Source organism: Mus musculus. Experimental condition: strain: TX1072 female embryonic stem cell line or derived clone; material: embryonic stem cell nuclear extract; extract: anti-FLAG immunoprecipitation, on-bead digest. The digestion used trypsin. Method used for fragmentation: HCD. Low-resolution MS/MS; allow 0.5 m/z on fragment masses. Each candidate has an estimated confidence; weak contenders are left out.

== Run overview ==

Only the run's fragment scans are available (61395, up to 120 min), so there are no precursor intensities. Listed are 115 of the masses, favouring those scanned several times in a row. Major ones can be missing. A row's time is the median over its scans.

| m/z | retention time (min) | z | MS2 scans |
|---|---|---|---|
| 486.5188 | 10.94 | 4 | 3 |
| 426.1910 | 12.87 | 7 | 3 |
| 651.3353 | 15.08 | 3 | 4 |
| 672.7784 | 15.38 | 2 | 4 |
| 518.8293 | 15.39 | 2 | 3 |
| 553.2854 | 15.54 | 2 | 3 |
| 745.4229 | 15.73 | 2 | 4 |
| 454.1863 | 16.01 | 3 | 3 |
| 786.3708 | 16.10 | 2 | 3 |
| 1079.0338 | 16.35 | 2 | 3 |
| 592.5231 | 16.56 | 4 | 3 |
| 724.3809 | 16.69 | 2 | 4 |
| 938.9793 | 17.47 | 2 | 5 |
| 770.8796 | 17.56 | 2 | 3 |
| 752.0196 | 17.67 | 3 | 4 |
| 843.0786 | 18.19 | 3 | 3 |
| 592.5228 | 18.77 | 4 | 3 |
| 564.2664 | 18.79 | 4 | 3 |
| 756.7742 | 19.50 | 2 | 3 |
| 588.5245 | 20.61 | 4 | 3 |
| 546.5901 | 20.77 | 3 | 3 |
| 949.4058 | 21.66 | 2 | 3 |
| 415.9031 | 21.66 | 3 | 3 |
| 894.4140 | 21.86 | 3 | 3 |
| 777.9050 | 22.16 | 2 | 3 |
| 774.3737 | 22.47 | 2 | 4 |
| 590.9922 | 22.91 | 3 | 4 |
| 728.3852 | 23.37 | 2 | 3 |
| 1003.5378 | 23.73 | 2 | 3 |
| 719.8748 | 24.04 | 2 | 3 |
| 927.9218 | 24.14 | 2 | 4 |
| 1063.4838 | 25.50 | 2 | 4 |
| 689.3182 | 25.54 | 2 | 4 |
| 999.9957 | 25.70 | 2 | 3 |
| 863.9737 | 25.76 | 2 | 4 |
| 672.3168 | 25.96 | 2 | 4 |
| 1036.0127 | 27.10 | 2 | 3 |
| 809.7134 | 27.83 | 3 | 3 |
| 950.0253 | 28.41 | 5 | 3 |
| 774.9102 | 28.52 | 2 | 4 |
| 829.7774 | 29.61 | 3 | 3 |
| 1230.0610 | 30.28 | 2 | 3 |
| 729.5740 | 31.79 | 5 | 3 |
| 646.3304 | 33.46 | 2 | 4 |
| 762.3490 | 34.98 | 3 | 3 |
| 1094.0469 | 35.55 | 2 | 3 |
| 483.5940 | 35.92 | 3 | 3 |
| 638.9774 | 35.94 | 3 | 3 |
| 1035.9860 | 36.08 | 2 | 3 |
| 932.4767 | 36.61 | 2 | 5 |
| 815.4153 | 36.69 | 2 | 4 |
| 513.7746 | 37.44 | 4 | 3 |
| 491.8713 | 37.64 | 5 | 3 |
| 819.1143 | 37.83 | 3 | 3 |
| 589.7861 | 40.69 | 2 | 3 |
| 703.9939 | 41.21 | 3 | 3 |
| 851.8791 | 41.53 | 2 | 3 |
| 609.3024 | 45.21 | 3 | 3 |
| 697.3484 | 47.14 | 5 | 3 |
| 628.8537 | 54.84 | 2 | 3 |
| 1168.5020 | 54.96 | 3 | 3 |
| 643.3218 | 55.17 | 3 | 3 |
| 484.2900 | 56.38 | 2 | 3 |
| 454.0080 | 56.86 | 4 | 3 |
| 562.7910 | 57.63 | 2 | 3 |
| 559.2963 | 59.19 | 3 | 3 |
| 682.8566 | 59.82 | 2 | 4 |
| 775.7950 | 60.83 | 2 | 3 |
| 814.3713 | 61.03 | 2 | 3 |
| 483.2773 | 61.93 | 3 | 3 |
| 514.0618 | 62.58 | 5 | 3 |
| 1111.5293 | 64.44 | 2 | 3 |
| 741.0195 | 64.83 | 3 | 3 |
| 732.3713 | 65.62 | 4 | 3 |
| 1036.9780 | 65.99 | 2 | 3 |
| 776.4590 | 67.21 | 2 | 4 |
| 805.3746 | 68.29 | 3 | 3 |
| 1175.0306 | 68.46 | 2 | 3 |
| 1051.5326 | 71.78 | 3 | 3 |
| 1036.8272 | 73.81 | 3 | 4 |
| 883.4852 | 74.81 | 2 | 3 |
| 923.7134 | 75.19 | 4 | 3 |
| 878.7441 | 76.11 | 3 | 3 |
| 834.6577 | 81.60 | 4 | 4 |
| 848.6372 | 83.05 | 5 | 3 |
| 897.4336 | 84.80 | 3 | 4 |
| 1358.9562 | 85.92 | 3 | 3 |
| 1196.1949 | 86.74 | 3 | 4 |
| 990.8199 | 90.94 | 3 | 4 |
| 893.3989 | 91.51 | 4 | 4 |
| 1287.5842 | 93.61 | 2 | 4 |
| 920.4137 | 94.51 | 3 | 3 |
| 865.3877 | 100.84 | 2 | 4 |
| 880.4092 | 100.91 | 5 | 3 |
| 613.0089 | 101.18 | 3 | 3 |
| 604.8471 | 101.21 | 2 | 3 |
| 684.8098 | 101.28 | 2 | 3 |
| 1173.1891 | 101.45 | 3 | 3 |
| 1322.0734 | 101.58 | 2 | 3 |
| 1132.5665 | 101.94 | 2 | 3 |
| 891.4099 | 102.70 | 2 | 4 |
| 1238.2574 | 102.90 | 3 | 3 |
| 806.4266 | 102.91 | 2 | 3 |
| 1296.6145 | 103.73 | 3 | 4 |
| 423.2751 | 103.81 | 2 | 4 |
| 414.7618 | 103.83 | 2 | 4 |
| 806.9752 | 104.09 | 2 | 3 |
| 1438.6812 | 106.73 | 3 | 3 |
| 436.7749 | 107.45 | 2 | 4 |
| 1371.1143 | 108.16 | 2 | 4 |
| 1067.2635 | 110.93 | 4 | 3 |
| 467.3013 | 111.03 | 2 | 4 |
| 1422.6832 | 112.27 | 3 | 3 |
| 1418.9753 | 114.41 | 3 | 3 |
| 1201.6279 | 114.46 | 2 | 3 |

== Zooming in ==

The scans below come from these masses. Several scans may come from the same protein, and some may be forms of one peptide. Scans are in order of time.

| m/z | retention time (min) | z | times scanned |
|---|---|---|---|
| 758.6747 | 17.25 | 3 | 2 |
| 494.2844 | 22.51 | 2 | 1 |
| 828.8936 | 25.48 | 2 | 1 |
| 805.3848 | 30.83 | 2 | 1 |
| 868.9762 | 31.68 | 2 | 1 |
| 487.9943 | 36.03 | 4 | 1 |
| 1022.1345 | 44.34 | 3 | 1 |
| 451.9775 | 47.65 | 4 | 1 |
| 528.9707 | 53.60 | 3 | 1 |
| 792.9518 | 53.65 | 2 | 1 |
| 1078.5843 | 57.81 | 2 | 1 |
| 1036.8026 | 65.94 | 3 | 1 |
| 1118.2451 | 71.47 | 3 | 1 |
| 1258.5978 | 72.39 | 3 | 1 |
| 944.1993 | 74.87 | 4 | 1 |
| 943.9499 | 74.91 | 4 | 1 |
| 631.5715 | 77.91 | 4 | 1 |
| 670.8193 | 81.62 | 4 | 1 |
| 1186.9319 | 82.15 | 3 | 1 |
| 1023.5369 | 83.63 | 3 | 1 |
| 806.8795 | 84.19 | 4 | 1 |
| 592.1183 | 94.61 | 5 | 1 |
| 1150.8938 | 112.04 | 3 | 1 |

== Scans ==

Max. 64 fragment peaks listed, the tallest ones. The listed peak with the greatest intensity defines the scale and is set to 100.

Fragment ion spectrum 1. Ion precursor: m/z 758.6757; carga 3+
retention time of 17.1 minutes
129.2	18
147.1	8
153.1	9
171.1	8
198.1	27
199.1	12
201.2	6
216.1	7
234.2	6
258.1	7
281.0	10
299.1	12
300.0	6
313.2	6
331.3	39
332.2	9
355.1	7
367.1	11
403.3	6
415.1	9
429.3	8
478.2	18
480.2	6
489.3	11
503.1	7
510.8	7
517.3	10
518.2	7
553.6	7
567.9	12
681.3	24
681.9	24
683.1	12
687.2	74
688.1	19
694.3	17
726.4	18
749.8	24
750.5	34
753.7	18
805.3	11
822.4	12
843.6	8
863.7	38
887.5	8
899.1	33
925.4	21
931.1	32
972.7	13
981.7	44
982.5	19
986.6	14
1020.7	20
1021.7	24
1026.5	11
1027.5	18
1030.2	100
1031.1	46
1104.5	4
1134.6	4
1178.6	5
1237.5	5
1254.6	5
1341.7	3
Sequences that fit:
1) GSAPTSSRFEGGNTCQSEFPSK - secure, 99%
Fragment annotation: {"129.2": "y1-H2O", "147.1": "y1", "198.1": "b3-H2O", "234.2": "y2", "331.3": "y3", "478.2": "y4", "510.8": "b10²⁺", "567.9": "b12²⁺", "687.2": "y19³⁺", "694.3": "y6", "726.4": "b8-H2O", "805.3": "y7-NH3", "822.4": "y7", "887.5": "y16²⁺", "899.1": "b18²⁺", "925.4": "y8", "931.1": "y17²⁺", "972.7": "b19²⁺ or y18-H2O²⁺", "981.7": "y18²⁺", "1020.7": "b10 or b20²⁺", "1026.5": "y9", "1030.2": "y19²⁺", "1134.6": "b12", "1237.5": "y12-NH3", "1254.6": "y12"}

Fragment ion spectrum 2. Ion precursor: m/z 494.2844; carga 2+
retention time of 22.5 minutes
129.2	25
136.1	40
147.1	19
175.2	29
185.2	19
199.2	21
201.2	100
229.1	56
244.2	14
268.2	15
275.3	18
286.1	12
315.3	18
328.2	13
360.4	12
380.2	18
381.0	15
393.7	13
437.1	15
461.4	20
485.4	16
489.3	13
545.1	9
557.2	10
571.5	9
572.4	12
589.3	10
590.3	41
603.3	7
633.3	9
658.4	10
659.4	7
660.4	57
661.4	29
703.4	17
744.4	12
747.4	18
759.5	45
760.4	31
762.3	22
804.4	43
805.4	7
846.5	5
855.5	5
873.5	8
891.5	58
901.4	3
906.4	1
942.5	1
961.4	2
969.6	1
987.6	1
Sequences that fit:
1) DLVAQWKK - secure, 99%
Fragment annotation: {"129.2": "y1-H2O", "147.1": "y1", "201.2": "a2", "229.1": "b2", "275.3": "y2", "328.2": "b3", "380.2": "y6²⁺", "437.1": "y7²⁺", "461.4": "y3", "485.4": "p-H2O²⁺", "572.4": "y4-NH3", "589.3": "y4", "660.4": "y5", "661.4": "y5 13C", "759.5": "y6", "855.5": "y7-NH3"}

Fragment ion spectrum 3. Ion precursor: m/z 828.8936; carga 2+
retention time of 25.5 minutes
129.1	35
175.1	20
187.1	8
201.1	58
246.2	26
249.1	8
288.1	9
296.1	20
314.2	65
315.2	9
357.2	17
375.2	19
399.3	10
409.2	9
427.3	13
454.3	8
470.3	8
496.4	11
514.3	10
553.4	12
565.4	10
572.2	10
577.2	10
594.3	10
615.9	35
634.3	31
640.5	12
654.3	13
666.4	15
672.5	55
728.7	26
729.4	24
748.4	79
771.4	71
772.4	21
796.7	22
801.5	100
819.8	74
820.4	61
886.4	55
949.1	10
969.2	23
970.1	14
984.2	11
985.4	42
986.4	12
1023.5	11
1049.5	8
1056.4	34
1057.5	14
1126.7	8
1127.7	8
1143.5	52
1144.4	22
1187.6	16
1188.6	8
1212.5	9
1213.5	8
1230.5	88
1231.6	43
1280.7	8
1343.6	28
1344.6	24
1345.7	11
Sequences that fit:
1) EALLSSAVDHGSDEAR - secure, 99%
Fragment annotation: {"175.1": "y1", "201.1": "b2", "246.2": "y2", "296.1": "b3-H2O", "314.2": "b3", "357.2": "y3-H2O", "375.2": "y3", "399.3": "a4", "409.2": "b4-H2O", "427.3": "b4", "496.4": "b5-H2O", "514.3": "b5", "572.2": "y11²⁺", "577.2": "y5", "615.9": "y12²⁺", "634.3": "y6", "654.3": "b7-H2O", "672.5": "y13²⁺ or b7", "771.4": "y7", "772.4": "y7 13C", "819.8": "p-H2O²⁺", "886.4": "y8 or b9", "985.4": "y9", "986.4": "y9 13C", "1023.5": "b10", "1056.4": "y10", "1057.5": "y10 13C", "1126.7": "y11-NH3", "1143.5": "y11", "1144.4": "y11 13C", "1212.5": "y12-H2O", "1230.5": "y12", "1231.6": "y12 13C", "1343.6": "y13", "1344.6": "y13 13C"}

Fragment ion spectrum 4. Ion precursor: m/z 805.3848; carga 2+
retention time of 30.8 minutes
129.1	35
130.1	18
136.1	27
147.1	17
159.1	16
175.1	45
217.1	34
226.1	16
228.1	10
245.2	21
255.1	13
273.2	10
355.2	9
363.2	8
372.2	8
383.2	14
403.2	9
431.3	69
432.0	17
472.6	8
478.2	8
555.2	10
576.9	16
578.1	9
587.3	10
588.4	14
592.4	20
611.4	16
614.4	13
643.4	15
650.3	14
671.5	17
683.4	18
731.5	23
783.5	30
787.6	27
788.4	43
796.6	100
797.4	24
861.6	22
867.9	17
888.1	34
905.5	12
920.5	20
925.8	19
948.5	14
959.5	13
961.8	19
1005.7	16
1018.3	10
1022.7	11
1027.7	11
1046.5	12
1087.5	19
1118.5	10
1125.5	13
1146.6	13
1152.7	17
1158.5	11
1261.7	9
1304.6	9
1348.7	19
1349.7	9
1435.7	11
Sequences that fit:
1) MLSCAGADRLQTGMR - secure, 99%
Fragment annotation: {"175.1": "y1", "217.1": "a2", "245.2": "b2", "363.2": "y3", "431.3": "y7²⁺", "478.2": "a5", "588.4": "y11²⁺", "592.4": "y5", "683.4": "y13²⁺", "796.6": "p-H2O²⁺", "861.6": "y7", "905.5": "b9", "959.5": "y8-NH3", "1087.5": "y10-NH3", "1146.6": "b11", "1158.5": "y11-NH3", "1261.7": "y12-NH3", "1304.6": "b13", "1348.7": "y13-NH3", "1349.7": "y13-NH3 13C", "1435.7": "b14"}

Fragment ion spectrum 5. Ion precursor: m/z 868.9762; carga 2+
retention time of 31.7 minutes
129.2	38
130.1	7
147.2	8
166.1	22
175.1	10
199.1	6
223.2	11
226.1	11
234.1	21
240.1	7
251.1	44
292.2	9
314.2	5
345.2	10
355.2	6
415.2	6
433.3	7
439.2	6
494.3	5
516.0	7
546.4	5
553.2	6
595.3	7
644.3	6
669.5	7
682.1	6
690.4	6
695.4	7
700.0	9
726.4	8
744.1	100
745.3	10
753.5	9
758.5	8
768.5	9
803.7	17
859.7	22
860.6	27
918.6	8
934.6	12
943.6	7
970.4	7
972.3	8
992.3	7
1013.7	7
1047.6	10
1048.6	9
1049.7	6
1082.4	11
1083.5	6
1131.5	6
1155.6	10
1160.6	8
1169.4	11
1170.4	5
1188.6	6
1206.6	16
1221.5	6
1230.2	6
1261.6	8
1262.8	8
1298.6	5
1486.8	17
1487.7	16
Sequences that fit:
1) IHPQTIISGWREATK - secure, 99%
Fragment annotation: {"129.2": "y1-H2O", "147.2": "y1", "223.2": "a2", "251.1": "b2", "690.4": "b6", "695.4": "y12²⁺", "744.1": "y13²⁺", "803.7": "b7 or y14-H2O²⁺", "934.6": "y8", "1047.6": "y9", "1160.6": "y10", "1486.8": "y13", "1487.7": "y13 13C"}

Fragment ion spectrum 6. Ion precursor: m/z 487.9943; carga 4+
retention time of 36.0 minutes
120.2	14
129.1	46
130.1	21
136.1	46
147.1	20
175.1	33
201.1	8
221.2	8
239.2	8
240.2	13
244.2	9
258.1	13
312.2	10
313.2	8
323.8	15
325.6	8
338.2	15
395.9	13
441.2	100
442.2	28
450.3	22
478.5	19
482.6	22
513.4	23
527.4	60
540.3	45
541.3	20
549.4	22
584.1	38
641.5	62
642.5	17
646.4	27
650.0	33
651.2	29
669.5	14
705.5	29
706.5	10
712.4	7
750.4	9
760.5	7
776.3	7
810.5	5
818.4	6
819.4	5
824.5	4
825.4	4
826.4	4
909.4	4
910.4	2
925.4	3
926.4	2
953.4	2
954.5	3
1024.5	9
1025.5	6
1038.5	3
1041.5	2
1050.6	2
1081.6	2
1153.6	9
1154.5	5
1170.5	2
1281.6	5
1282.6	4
Sequences that fit:
1) KEAENPREVLDQVCYR - secure, 99%
Fragment annotation: {"136.1": "immonium Y", "175.1": "y1", "221.2": "y3²⁺", "240.2": "b2-H2O", "258.1": "b2", "312.2": "b3-NH3", "338.2": "y2", "441.2": "y3", "442.2": "y3 13C", "527.4": "b9²⁺", "540.3": "y4", "541.3": "y4 13C", "584.1": "b10²⁺", "641.5": "b11²⁺", "669.5": "b6", "705.5": "b12²⁺", "825.4": "b7", "954.5": "b8", "1281.6": "b11", "1282.6": "b11 13C"}

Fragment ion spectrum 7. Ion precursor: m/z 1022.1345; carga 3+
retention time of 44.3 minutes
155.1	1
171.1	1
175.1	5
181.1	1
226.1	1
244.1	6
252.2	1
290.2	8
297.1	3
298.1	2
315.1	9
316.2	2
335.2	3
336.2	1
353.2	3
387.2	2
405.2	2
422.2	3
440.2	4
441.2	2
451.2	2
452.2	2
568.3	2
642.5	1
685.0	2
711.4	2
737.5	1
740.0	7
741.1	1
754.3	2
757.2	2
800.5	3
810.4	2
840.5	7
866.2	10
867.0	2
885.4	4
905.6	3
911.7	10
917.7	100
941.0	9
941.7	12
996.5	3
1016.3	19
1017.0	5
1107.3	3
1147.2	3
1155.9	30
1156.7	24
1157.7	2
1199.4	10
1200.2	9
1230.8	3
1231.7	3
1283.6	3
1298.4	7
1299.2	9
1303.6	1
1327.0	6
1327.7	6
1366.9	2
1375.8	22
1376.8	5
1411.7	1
Sequences that fit:
1) QDAPGPTSPSSPTAVASTQSAEWNKYDDR selected as M+1 - uncertain, 55%
2) QDAPGPTSPSSPTAVASTQ(deam)SAEWNKYDDR - outside chance, 10%
The 1 Da shift has two readings: isotope or deamidation.
Fragment annotation (top candidate): {"175.1": "y1", "244.1": "b2", "290.2": "y2", "297.1": "b3-H2O", "315.1": "b3", "405.2": "y3", "568.3": "y4", "754.3": "b8", "800.5": "y13²⁺", "810.4": "y6", "866.2": "y24³⁺", "885.4": "y15²⁺", "941.0": "y27³⁺", "996.5": "y7", "1155.9": "y21²⁺", "1199.4": "y22²⁺", "1283.6": "y10", "1298.4": "y24²⁺"}

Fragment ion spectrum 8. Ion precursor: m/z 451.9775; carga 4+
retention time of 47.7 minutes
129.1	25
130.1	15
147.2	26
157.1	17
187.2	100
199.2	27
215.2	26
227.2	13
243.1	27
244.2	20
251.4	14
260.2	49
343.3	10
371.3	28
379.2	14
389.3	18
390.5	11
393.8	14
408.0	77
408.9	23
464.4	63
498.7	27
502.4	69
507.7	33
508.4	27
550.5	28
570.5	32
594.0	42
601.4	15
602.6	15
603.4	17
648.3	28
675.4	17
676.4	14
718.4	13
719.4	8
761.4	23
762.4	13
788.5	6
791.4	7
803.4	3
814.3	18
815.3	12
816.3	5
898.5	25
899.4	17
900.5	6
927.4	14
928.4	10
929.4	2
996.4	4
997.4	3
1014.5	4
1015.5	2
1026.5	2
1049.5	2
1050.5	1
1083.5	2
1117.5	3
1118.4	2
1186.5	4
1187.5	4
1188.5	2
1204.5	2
Sequences that fit:
1) HFRDEELSCSVLELK - secure, 99%
Fragment annotation: {"129.1": "y1-H2O", "147.2": "y1", "260.2": "y2", "343.3": "b5²⁺", "371.3": "y3-H2O", "389.3": "y3", "408.0": "b6²⁺", "464.4": "b7²⁺", "502.4": "y4", "507.7": "b8²⁺ or y13³⁺", "550.5": "b9-H2O²⁺", "594.0": "b10-H2O²⁺", "601.4": "y5", "791.4": "y7", "814.3": "b6", "815.3": "b6 13C", "927.4": "b7", "928.4": "b7 13C", "996.4": "b8-H2O", "1014.5": "b8", "1015.5": "b8 13C", "1117.5": "b9", "1118.4": "b9 13C", "1186.5": "b10-H2O", "1204.5": "b10"}

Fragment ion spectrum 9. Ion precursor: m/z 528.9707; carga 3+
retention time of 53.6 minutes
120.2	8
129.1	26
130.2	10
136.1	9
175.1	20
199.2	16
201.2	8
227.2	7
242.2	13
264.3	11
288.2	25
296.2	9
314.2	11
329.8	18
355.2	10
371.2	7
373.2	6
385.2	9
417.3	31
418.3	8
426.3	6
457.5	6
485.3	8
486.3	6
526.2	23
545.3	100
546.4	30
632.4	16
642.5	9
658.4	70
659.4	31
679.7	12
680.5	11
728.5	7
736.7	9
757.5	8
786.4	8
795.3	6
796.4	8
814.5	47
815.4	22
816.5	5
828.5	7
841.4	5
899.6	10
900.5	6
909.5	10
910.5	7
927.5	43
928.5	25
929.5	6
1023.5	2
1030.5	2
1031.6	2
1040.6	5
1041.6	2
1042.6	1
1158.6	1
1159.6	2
Sequences that fit:
1) KILAESDGLLQELR - secure, 99%
Fragment annotation: {"175.1": "y1", "242.2": "b2", "288.2": "y2", "329.8": "y5²⁺", "355.2": "b3", "417.3": "y3", "418.3": "y3 13C", "426.3": "b4", "545.3": "y4", "546.4": "y4 13C", "642.5": "b6", "658.4": "y5", "659.4": "y5 13C", "757.5": "b7", "796.4": "b8-H2O", "814.5": "b8", "815.4": "b8 13C", "828.5": "y7", "909.5": "b9-H2O", "927.5": "b9", "928.5": "b9 13C", "1030.5": "y9", "1031.6": "y9 13C", "1040.6": "b10", "1041.6": "b10 13C", "1159.6": "y10"}

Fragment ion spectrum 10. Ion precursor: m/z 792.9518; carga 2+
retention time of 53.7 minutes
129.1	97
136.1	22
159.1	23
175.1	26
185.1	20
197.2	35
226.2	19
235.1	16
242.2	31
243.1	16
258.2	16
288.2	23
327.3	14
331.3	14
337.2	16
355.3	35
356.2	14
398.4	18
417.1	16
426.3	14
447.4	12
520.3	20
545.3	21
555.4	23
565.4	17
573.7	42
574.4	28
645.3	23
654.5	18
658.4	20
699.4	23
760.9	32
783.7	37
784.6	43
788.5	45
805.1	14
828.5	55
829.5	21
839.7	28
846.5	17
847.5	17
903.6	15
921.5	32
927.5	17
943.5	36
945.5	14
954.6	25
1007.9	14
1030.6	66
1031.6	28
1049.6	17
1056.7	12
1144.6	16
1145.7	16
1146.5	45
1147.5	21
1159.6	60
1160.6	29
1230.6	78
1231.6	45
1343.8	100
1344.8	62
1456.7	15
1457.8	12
Same neutral mass as scan 9, at another charge and at about the same time. Shared peaks include scan 9's y1, y2, y3, y4, y5, y7, y9 and y10.
Sequences that fit:
1) KILAESDGLLQELR - secure, 99%
Fragment annotation: {"175.1": "y1", "242.2": "b2", "288.2": "y2", "327.3": "a3", "337.2": "b3-H2O", "355.3": "b3", "417.1": "y3", "426.3": "b4", "545.3": "y4", "555.4": "b5", "658.4": "y5", "783.7": "p-H2O²⁺", "828.5": "y7", "829.5": "y7 13C", "927.5": "b9", "943.5": "y8", "1030.6": "y9", "1031.6": "y9 13C", "1159.6": "y10", "1160.6": "y10 13C", "1230.6": "y11", "1231.6": "y11 13C", "1343.8": "y12", "1344.8": "y12 13C", "1456.7": "y13", "1457.8": "y13 13C"}

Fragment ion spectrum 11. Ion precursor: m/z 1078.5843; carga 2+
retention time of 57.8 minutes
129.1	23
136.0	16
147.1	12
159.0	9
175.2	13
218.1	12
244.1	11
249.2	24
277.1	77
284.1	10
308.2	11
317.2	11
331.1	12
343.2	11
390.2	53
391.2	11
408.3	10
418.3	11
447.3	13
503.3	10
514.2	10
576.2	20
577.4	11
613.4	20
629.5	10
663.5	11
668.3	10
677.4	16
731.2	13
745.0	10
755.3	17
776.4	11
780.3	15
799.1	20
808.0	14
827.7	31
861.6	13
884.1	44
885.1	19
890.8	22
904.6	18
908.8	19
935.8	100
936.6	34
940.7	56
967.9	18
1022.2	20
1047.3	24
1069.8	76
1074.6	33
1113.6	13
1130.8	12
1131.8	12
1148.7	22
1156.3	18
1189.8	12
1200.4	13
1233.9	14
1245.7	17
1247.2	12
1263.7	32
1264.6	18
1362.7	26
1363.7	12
Sequences that fit:
1) IYIIGSFVDKNTQTGTSLAK - secure, 99%
Fragment annotation: {"129.1": "y1-H2O", "136.0": "immonium Y", "147.1": "y1", "218.1": "y2", "249.2": "a2", "277.1": "b2", "331.1": "y3", "390.2": "b3", "391.2": "b3 13C", "418.3": "y4", "503.3": "b4", "576.2": "y6", "677.4": "y7", "755.3": "y14²⁺", "776.4": "b7-H2O", "799.1": "y15²⁺", "827.7": "y16²⁺", "884.1": "y17²⁺", "940.7": "y18²⁺", "1022.2": "y19²⁺", "1069.8": "p-H2O²⁺", "1148.7": "y11", "1263.7": "y12", "1264.6": "y12 13C", "1362.7": "y13", "1363.7": "y13 13C"}

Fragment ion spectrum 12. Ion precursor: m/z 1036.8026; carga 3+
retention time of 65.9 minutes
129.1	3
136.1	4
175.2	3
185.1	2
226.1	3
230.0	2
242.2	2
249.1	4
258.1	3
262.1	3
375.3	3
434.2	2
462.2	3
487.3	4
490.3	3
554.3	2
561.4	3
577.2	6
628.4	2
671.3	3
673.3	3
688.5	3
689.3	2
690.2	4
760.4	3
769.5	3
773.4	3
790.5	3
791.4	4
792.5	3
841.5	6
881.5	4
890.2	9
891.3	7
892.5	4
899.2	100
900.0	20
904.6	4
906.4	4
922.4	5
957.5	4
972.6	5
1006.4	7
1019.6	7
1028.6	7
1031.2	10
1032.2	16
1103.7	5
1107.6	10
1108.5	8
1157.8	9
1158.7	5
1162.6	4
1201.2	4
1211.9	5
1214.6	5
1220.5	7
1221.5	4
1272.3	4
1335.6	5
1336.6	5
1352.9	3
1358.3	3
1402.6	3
Sequences that fit:
1) QEFYNISSSDSEDESGKTPWFWPKDK selected as M+1 - outside chance, 35%
Fragment annotation: {"129.1": "y1-H2O", "136.1": "immonium Y", "230.0": "a2", "258.1": "b2", "262.1": "y2", "487.3": "y4", "673.3": "y5", "1006.4": "y7", "1103.7": "y8"}

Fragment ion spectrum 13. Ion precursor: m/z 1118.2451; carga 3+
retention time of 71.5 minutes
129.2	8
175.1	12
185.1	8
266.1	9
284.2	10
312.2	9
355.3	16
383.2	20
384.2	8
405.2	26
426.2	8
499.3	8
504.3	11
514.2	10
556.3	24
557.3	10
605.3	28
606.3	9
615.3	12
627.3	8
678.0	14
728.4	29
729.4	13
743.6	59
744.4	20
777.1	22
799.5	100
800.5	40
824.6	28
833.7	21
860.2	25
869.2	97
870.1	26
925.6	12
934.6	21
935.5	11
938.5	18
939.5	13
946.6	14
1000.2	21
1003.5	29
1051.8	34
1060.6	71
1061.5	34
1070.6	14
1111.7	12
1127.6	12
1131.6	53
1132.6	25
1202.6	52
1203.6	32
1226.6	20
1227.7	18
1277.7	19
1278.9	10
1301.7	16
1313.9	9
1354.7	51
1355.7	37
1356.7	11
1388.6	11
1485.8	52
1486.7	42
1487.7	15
Sequences that fit:
1) ERESILAPSSGVQPTLAMPSVAAGGQNVTVTER - secure, 99%
Fragment annotation: {"175.1": "y1", "405.2": "y3", "504.3": "y4", "605.3": "y5", "606.3": "y5 13C", "615.3": "b5", "678.0": "b13²⁺", "728.4": "b6", "729.4": "b6 13C", "743.6": "y15²⁺", "777.1": "b15²⁺", "799.5": "b7", "800.5": "b7 13C", "824.6": "b16-H2O²⁺", "833.7": "b16²⁺", "860.2": "b17-H2O²⁺", "869.2": "b17²⁺", "925.6": "b18-H2O²⁺", "934.6": "b18²⁺", "946.6": "y8", "1000.2": "y20²⁺", "1003.5": "y9", "1060.6": "y10", "1061.5": "y10 13C", "1070.6": "b10", "1111.7": "b22²⁺", "1127.6": "b11", "1131.6": "y11", "1132.6": "y11 13C", "1202.6": "y12", "1203.6": "y12 13C", "1226.6": "b12", "1227.7": "b12 13C", "1277.7": "y26²⁺", "1301.7": "y13", "1354.7": "b13", "1355.7": "b13 13C", "1388.6": "y14", "1485.8": "y15", "1486.7": "y15 13C"}

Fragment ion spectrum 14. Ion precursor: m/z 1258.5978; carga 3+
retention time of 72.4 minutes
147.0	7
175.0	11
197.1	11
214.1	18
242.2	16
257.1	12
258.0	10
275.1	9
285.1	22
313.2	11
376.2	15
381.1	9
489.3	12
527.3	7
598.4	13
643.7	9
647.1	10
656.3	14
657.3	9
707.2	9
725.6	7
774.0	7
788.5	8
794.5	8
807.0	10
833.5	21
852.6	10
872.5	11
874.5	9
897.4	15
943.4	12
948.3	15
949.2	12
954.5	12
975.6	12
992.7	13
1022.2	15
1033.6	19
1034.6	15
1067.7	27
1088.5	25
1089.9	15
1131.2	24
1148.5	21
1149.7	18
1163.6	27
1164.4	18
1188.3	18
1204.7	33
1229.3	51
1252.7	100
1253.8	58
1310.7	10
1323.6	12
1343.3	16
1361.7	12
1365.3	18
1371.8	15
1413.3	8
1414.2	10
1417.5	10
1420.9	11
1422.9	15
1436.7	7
Sequences that fit:
1) HFNQEGTQLVEESVGHCSSLNSNLETVSQEITQK selected as M+1 - uncertain, 45%
2) HFNQEGTQ(deam)LVEESVGHCSSLNSNLETVSQEITQK - outside chance, 25%
3) HFN(deam)QEGTQLVEESVGHCSSLNSNLETVSQEITQK - outside chance, 5%
4) HFNQ(deam)EGTQLVEESVGHCSSLNSNLETVSQEITQK - outside chance, 5%
The 1 Da shift has two readings: isotope or deamidation.
Fragment annotation (top candidate): {"147.0": "y1", "257.1": "a2 or y2-H2O", "275.1": "y2", "285.1": "b2", "376.2": "y3", "489.3": "y4", "527.3": "b4", "656.3": "b5", "833.5": "y7", "852.6": "y15²⁺", "1033.6": "y9", "1034.6": "y9 13C", "1088.5": "y20²⁺", "1361.7": "b25-H2O²⁺", "1371.8": "y12-H2O"}

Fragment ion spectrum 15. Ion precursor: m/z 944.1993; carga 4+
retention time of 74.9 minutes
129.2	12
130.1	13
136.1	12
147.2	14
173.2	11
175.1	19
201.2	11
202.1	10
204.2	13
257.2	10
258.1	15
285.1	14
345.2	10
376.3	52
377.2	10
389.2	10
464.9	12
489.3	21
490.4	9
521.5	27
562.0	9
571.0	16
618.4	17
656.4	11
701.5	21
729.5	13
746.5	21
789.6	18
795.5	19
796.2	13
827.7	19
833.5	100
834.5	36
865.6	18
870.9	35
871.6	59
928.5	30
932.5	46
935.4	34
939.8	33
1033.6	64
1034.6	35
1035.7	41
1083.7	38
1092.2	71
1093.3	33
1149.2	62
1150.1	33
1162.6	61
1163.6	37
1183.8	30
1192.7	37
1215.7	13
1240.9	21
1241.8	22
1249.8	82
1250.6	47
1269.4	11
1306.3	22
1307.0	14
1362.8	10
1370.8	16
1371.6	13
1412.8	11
Sequences that fit:
1) HFNQEGTQLVEESVGHCSSLNSNLETVSQEITQK selected as M+1 - probable, 85%
Fragment annotation: {"129.2": "y1-H2O", "130.1": "y1-NH3", "147.2": "y1", "257.2": "a2 or y2-H2O", "258.1": "y2-NH3", "285.1": "b2", "376.3": "y3", "377.2": "y3 13C", "489.3": "y4", "490.4": "y4 13C", "618.4": "y5", "656.4": "b5", "746.5": "y6", "796.2": "y14²⁺", "833.5": "y7", "834.5": "y7 13C", "932.5": "y8", "1033.6": "y9", "1034.6": "y9 13C", "1035.7": "b19²⁺", "1092.2": "b20²⁺", "1149.2": "b21²⁺", "1162.6": "y10", "1163.6": "y10 13C", "1192.7": "b22²⁺", "1249.8": "b23²⁺", "1306.3": "b24²⁺", "1370.8": "b25²⁺", "1412.8": "b12 or b26-NH3²⁺"}

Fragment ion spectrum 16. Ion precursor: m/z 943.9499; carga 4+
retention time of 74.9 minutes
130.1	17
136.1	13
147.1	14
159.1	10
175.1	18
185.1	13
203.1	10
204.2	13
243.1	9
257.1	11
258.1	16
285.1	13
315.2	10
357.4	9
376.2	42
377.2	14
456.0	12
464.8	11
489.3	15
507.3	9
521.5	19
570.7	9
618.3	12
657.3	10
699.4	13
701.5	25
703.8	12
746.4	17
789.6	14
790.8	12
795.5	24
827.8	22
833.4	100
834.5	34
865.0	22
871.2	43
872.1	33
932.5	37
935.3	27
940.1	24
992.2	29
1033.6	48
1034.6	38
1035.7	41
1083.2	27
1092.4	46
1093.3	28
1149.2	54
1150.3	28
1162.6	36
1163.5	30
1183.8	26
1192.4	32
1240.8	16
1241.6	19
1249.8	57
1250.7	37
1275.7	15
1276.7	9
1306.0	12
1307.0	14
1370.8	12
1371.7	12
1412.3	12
Sequences that fit:
1) HFNQEGTQLVEESVGHCSSLNSNLETVSQEITQK - secure, 99%
Fragment annotation: {"130.1": "y1-NH3", "147.1": "y1", "257.1": "a2", "258.1": "y2-NH3", "285.1": "b2", "357.4": "b6²⁺", "376.2": "y3", "377.2": "y3 13C", "489.3": "y4", "618.3": "y5", "746.4": "y6", "833.4": "y7", "834.5": "y7 13C", "871.2": "b24³⁺", "932.5": "y8", "992.2": "b18²⁺", "1033.6": "y9", "1034.6": "y9 13C", "1035.7": "b19²⁺", "1083.2": "b20-H2O²⁺ or y30³⁺", "1092.4": "b20²⁺", "1149.2": "b21²⁺", "1162.6": "y10", "1163.5": "y10 13C", "1183.8": "b22-H2O²⁺", "1192.4": "b22²⁺", "1240.8": "b23-H2O²⁺", "1249.8": "b23²⁺", "1275.7": "y11", "1276.7": "y11 13C", "1306.0": "b24²⁺", "1370.8": "b25²⁺", "1412.3": "b26-H2O²⁺"}

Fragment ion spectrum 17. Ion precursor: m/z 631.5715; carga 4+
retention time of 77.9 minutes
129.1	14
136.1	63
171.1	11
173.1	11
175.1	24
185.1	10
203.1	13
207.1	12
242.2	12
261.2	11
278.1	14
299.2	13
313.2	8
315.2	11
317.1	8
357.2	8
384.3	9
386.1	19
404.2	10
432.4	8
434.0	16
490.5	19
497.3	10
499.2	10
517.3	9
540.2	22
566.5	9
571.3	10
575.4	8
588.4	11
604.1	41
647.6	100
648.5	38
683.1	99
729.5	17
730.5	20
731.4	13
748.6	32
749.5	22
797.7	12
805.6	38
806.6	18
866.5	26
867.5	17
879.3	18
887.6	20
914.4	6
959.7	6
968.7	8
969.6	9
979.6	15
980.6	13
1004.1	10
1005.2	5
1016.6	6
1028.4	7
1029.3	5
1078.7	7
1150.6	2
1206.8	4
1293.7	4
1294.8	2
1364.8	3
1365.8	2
Sequences that fit:
1) DSNSLAYYNMASGAVIHLALKER - secure, 99%
Fragment annotation: {"136.1": "immonium Y", "175.1": "y1", "185.1": "b2-H2O", "203.1": "b2", "299.2": "b3-H2O", "317.1": "b3", "386.1": "b4-H2O", "404.2": "b4", "432.4": "y3", "434.0": "y7²⁺", "490.5": "y8²⁺", "499.2": "b5-H2O", "517.3": "b5", "540.2": "y9²⁺", "571.3": "b6-NH3", "575.4": "y10²⁺", "588.4": "b6", "604.1": "y11²⁺", "647.6": "y12²⁺", "683.1": "y13²⁺", "729.5": "y6", "748.6": "y14²⁺", "805.6": "y15²⁺", "866.5": "y7", "867.5": "y7 13C", "914.4": "b8", "968.7": "y17²⁺", "979.6": "y8", "1004.1": "y18²⁺", "1028.4": "b9", "1029.3": "b9 13C", "1078.7": "y9", "1206.8": "y11", "1293.7": "y12", "1294.8": "y12 13C", "1364.8": "y13", "1365.8": "y13 13C"}

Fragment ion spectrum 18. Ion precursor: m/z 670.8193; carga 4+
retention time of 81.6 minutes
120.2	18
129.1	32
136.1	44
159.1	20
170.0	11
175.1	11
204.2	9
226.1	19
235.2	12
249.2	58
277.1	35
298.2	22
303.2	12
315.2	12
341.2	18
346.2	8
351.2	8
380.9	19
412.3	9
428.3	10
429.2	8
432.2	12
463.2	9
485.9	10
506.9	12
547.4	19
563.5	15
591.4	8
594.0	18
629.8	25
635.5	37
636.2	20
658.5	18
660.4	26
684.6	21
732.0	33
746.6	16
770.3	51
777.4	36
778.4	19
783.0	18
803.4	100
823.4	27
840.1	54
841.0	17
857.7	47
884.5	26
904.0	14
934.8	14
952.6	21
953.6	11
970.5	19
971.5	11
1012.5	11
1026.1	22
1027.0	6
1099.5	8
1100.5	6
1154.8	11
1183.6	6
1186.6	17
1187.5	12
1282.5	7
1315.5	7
Sequences that fit:
1) WKISFDPQDTFESEFYLDEKR - secure, 99%
Fragment annotation: {"120.2": "immonium F", "136.1": "immonium Y", "159.1": "immonium W", "175.1": "y1", "298.2": "b2-NH3", "303.2": "y2", "315.2": "b2", "412.3": "y6²⁺", "428.3": "b3", "432.2": "y3", "485.9": "y7²⁺", "547.4": "y4", "594.0": "y9²⁺", "635.5": "y15³⁺", "658.5": "y10²⁺", "660.4": "y5", "732.0": "y11²⁺", "777.4": "b6", "778.4": "b6 13C", "823.4": "y6", "840.1": "y13²⁺", "904.0": "y14²⁺", "952.6": "y15²⁺", "970.5": "y7", "971.5": "y7 13C", "1183.6": "y19²⁺", "1186.6": "y9", "1187.5": "y9 13C", "1315.5": "y10"}

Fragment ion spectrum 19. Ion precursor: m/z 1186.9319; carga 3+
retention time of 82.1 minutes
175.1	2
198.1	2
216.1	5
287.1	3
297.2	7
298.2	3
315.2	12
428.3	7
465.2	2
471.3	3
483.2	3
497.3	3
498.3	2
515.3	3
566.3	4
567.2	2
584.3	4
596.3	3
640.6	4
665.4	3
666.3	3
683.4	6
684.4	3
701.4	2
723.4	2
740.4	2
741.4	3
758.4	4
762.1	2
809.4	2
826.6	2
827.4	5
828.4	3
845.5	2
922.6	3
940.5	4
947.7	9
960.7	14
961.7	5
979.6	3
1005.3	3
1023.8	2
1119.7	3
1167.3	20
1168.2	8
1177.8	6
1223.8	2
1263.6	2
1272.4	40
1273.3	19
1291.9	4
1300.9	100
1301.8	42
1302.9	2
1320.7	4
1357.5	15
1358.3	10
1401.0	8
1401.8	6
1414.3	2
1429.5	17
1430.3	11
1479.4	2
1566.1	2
Sequences that fit:
1) NTVLSSVGSIGPLPN(deam)LDLEESDRPNSTITTSSTR - uncertain, 55%
2) NTVLSSVGSIGPLPNLDLEESDRPN(deam)STITTSSTR - outside chance, 15%
The site of the modification is ambiguous.
Fragment annotation (top candidate): {"175.1": "y1", "198.1": "b2-H2O", "216.1": "b2", "297.2": "b3-H2O", "315.2": "b3", "428.3": "b4", "497.3": "b5-H2O", "515.3": "b5", "584.3": "b6-H2O", "683.4": "b7-H2O", "701.4": "b7", "741.4": "b8-NH3", "758.4": "b8", "762.1": "y14²⁺", "826.6": "y15²⁺", "827.4": "b9-H2O", "845.5": "b9", "940.5": "b10-H2O", "947.7": "y17²⁺", "1005.3": "y18²⁺", "1167.3": "y21²⁺", "1272.4": "y23²⁺", "1300.9": "y24²⁺", "1320.7": "y12", "1357.5": "y25²⁺", "1401.0": "y26²⁺", "1429.5": "y27²⁺"}

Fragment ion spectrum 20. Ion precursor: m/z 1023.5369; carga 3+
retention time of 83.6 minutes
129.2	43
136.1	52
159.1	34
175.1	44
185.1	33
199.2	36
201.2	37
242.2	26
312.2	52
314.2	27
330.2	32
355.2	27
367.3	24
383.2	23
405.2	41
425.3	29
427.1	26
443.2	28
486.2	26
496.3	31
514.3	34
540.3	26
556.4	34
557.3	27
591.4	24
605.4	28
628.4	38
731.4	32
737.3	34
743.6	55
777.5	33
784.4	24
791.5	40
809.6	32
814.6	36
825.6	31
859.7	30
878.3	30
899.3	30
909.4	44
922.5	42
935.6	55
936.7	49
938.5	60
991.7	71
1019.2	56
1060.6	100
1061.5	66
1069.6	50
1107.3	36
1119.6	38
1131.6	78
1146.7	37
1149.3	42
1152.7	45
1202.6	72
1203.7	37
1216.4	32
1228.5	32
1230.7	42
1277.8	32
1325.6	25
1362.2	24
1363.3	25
Sequences that fit:
1) ESILAPSSGVQPTLAMPSVAAGGQNVTVTER selected as M+1 - probable, 90%
Fragment annotation: {"175.1": "y1", "312.2": "b3-H2O", "330.2": "b3", "405.2": "y3", "425.3": "b4-H2O", "443.2": "b4", "496.3": "b5-H2O", "514.3": "b5", "605.4": "y5", "743.6": "y15²⁺", "1060.6": "y10", "1069.6": "b11", "1131.6": "y11", "1202.6": "y12", "1203.7": "y12 13C", "1277.8": "y26²⁺"}

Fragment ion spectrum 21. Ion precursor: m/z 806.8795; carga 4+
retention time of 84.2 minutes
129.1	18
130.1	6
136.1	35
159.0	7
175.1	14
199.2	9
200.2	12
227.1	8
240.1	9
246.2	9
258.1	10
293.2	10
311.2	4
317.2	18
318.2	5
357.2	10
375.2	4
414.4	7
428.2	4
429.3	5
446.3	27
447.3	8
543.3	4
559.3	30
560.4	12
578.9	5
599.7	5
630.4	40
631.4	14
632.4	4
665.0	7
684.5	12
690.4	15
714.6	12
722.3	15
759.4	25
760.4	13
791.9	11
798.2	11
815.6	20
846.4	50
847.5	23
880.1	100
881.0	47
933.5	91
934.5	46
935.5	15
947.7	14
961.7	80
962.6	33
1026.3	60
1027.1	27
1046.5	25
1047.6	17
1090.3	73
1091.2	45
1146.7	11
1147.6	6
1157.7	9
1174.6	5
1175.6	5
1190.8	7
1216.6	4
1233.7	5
Sequences that fit:
1) AKVDEFPLCGHMVSDEYEQLSSEALEAAR - secure, 99%
Fragment annotation: {"136.1": "immonium Y", "159.0": "y3²⁺", "175.1": "y1", "200.2": "b2", "246.2": "y2", "317.2": "y3", "414.4": "b4", "428.2": "y4-H2O", "429.3": "y4-NH3", "446.3": "y4", "447.3": "y4 13C", "543.3": "b5", "559.3": "y5", "560.4": "y5 13C", "630.4": "y6", "631.4": "y6 13C", "665.0": "b12²⁺", "684.5": "b18³⁺", "690.4": "b6", "714.6": "b13²⁺", "759.4": "y7", "760.4": "y7 13C", "815.6": "b15²⁺", "846.4": "y8", "847.5": "y8 13C", "880.1": "b16²⁺", "933.5": "y9", "934.5": "y9 13C", "961.7": "b17²⁺", "1026.3": "b18²⁺", "1046.5": "y10", "1047.6": "y10 13C", "1090.3": "b19²⁺", "1146.7": "b20²⁺", "1174.6": "y11", "1233.7": "b22²⁺"}

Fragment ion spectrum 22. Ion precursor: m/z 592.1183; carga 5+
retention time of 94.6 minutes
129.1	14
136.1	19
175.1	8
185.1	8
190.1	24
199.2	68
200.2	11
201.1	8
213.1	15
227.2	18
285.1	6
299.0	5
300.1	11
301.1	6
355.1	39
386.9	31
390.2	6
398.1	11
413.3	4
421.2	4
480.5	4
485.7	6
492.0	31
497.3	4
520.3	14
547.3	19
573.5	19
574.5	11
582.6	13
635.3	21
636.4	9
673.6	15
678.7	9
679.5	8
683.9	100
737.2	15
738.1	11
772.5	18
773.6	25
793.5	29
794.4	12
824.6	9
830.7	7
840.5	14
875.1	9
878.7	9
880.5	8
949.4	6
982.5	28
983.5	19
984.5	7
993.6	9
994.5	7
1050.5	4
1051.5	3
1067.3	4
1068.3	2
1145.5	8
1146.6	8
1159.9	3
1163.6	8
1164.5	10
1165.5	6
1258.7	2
Sequences that fit:
1) LIPDSIGKDIEKACQSIYPLHDVFVR - secure, 99%
Fragment annotation: {"136.1": "immonium Y", "175.1": "y1", "199.2": "a2", "227.2": "b2", "386.9": "y6²⁺", "492.0": "y8²⁺", "520.3": "y4", "573.5": "y9²⁺", "635.3": "y5", "636.4": "y5 13C", "673.6": "y17³⁺ or y11²⁺", "772.5": "y6", "773.6": "y20³⁺", "824.6": "y14²⁺ or b8", "878.7": "y23³⁺", "982.5": "y8", "983.5": "y8 13C", "1067.3": "y18²⁺", "1145.5": "y9", "1159.9": "y20²⁺", "1163.6": "b11-H2O", "1258.7": "y10"}

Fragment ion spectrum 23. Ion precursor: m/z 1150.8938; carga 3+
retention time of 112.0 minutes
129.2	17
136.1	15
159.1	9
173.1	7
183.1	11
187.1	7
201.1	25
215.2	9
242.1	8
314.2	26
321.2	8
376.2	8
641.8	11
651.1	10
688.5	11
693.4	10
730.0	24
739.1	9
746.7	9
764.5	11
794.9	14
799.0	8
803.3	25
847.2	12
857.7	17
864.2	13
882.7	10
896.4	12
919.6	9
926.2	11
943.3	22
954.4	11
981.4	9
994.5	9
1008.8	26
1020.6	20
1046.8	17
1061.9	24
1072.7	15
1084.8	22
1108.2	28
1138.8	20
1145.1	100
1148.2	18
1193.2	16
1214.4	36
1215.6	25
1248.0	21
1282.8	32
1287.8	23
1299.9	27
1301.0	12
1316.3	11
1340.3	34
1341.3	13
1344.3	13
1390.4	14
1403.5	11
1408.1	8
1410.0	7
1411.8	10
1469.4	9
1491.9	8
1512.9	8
Sequences that fit:
1) EALLSSAVDHGSDEARFWQDLMN(deam)IAGTTLSSK - uncertain, 40%
2) EALLSSAVDHGSDEARFWQ(deam)DLMNIAGTTLSSK - outside chance, 25%
3) EALLSSAVDHGSDEARFWQDLMNIAGTTLSSK selected as M+1 - outside chance, 20%
Fragment annotation (top candidate): {"129.2": "y1-H2O", "159.1": "immonium W", "173.1": "a2", "183.1": "b2-H2O", "201.1": "b2", "314.2": "b3", "321.2": "y3", "641.8": "b13²⁺", "693.4": "y7", "739.1": "b20³⁺", "764.5": "y8", "1020.6": "y18²⁺", "1046.8": "y29³⁺", "1108.2": "b20²⁺ or y31³⁺", "1145.1": "p-H2O³⁺", "1214.4": "y22²⁺", "1282.8": "b13 or y23²⁺", "1287.8": "b23²⁺", "1340.3": "y24²⁺", "1344.3": "b24²⁺", "1390.4": "y25²⁺", "1408.1": "b26²⁺", "1411.8": "b14", "1469.4": "y27²⁺", "1512.9": "y28²⁺"}

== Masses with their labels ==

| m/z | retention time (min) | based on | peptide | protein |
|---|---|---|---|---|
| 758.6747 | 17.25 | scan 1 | GSAPTSSRFEGGNTCQSEFPSK | Phf3 |
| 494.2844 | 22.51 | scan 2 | DLVAQWKK | Eloa |
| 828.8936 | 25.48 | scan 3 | EALLSSAVDHGSDEAR | Cct2 |
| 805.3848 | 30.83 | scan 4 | MLSCAGADRLQTGMR | Rpl10 (or a close relative) |
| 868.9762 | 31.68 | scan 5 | IHPQTIISGWREATK | Cct2 |
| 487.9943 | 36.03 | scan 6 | KEAENPREVLDQVCYR | Sf3a1 |
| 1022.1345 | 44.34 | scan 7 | QDAPGPTSPSSPTAVASTQSAEWNKYDDR selected as M+1 (uncertain) | Uaca, if the peptide is right |
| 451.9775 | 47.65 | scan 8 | HFRDEELSCSVLELK | Serpina3k (or a close relative) |
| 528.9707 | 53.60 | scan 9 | KILAESDGLLQELR | Kif11 |
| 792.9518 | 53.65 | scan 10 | KILAESDGLLQELR | Kif11 |
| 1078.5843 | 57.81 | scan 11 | IYIIGSFVDKNTQTGTSLAK | Trmt10c |
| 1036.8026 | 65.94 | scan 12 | QEFYNISSSDSEDESGKTPWFWPKDK selected as M+1 (only a guess) | - |
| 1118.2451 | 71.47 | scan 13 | ERESILAPSSGVQPTLAMPSVAAGGQNVTVTER | Dsg2 |
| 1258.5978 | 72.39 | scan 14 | HFNQEGTQLVEESVGHCSSLNSNLETVSQEITQK selected as M+1 (uncertain) | Kif11 |
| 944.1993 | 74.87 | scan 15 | HFNQEGTQLVEESVGHCSSLNSNLETVSQEITQK selected as M+1 | Kif11 |
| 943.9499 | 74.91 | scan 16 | HFNQEGTQLVEESVGHCSSLNSNLETVSQEITQK | Kif11 |
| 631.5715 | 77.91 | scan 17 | DSNSLAYYNMASGAVIHLALKER | Sf3a1 |
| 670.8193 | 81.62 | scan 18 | WKISFDPQDTFESEFYLDEKR | Serpina3k (or a close relative) |
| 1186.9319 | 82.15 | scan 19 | NTVLSSVGSIGPLPN(deam)LDLEESDRPNSTITTSSTR (uncertain) | Dsg2, if the peptide is right |
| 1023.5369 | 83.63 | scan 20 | ESILAPSSGVQPTLAMPSVAAGGQNVTVTER selected as M+1 | Dsg2 |
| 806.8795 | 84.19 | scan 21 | AKVDEFPLCGHMVSDEYEQLSSEALEAAR | Rpl10 (or a close relative) |
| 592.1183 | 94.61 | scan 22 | LIPDSIGKDIEKACQSIYPLHDVFVR | Rps3a |
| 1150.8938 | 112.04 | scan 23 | EALLSSAVDHGSDEARFWQDLMN(deam)IAGTTLSSK (modification uncertain) | Cct2 |

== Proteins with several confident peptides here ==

- Scans 3, 5 and 23: 3 peptides of T-complex protein 1 subunit beta (Cct2, P80314). These scans cover residues 121-135 and 139-170 of its 535 residues.
- Scans 4 and 21: 2 peptides of Large ribosomal subunit protein uL16 (Rpl10, Q6ZWV3). These scans cover residues 41-69 and 102-116 of its 214 residues. Each could also come from a close relative.
- Scans 6 and 17: 2 peptides of Splicing factor 3A subunit 1 (Sf3a1, Q8K4Z5). These scans cover residues 231-246 and 764-786 of its 791 residues.
- Scans 8 and 18: 2 peptides of Serine protease inhibitor A3K (Serpina3k, P07759). These scans cover residues 216-236 and 252-266 of its 418 residues. Each could also come from a close relative.
- Scans 9, 10, 14, 15 and 16: 2 peptides of Kinesin-like protein KIF11 (Kif11, Q6P9P6). These scans cover residues 770-817 of its 1052 residues.
- Scans 13 and 20: 2 peptides of Desmoglein-2 (Dsg2, O55111). These scans cover residues 1021-1053 of its 1122 residues. Scan 19 may belong here too.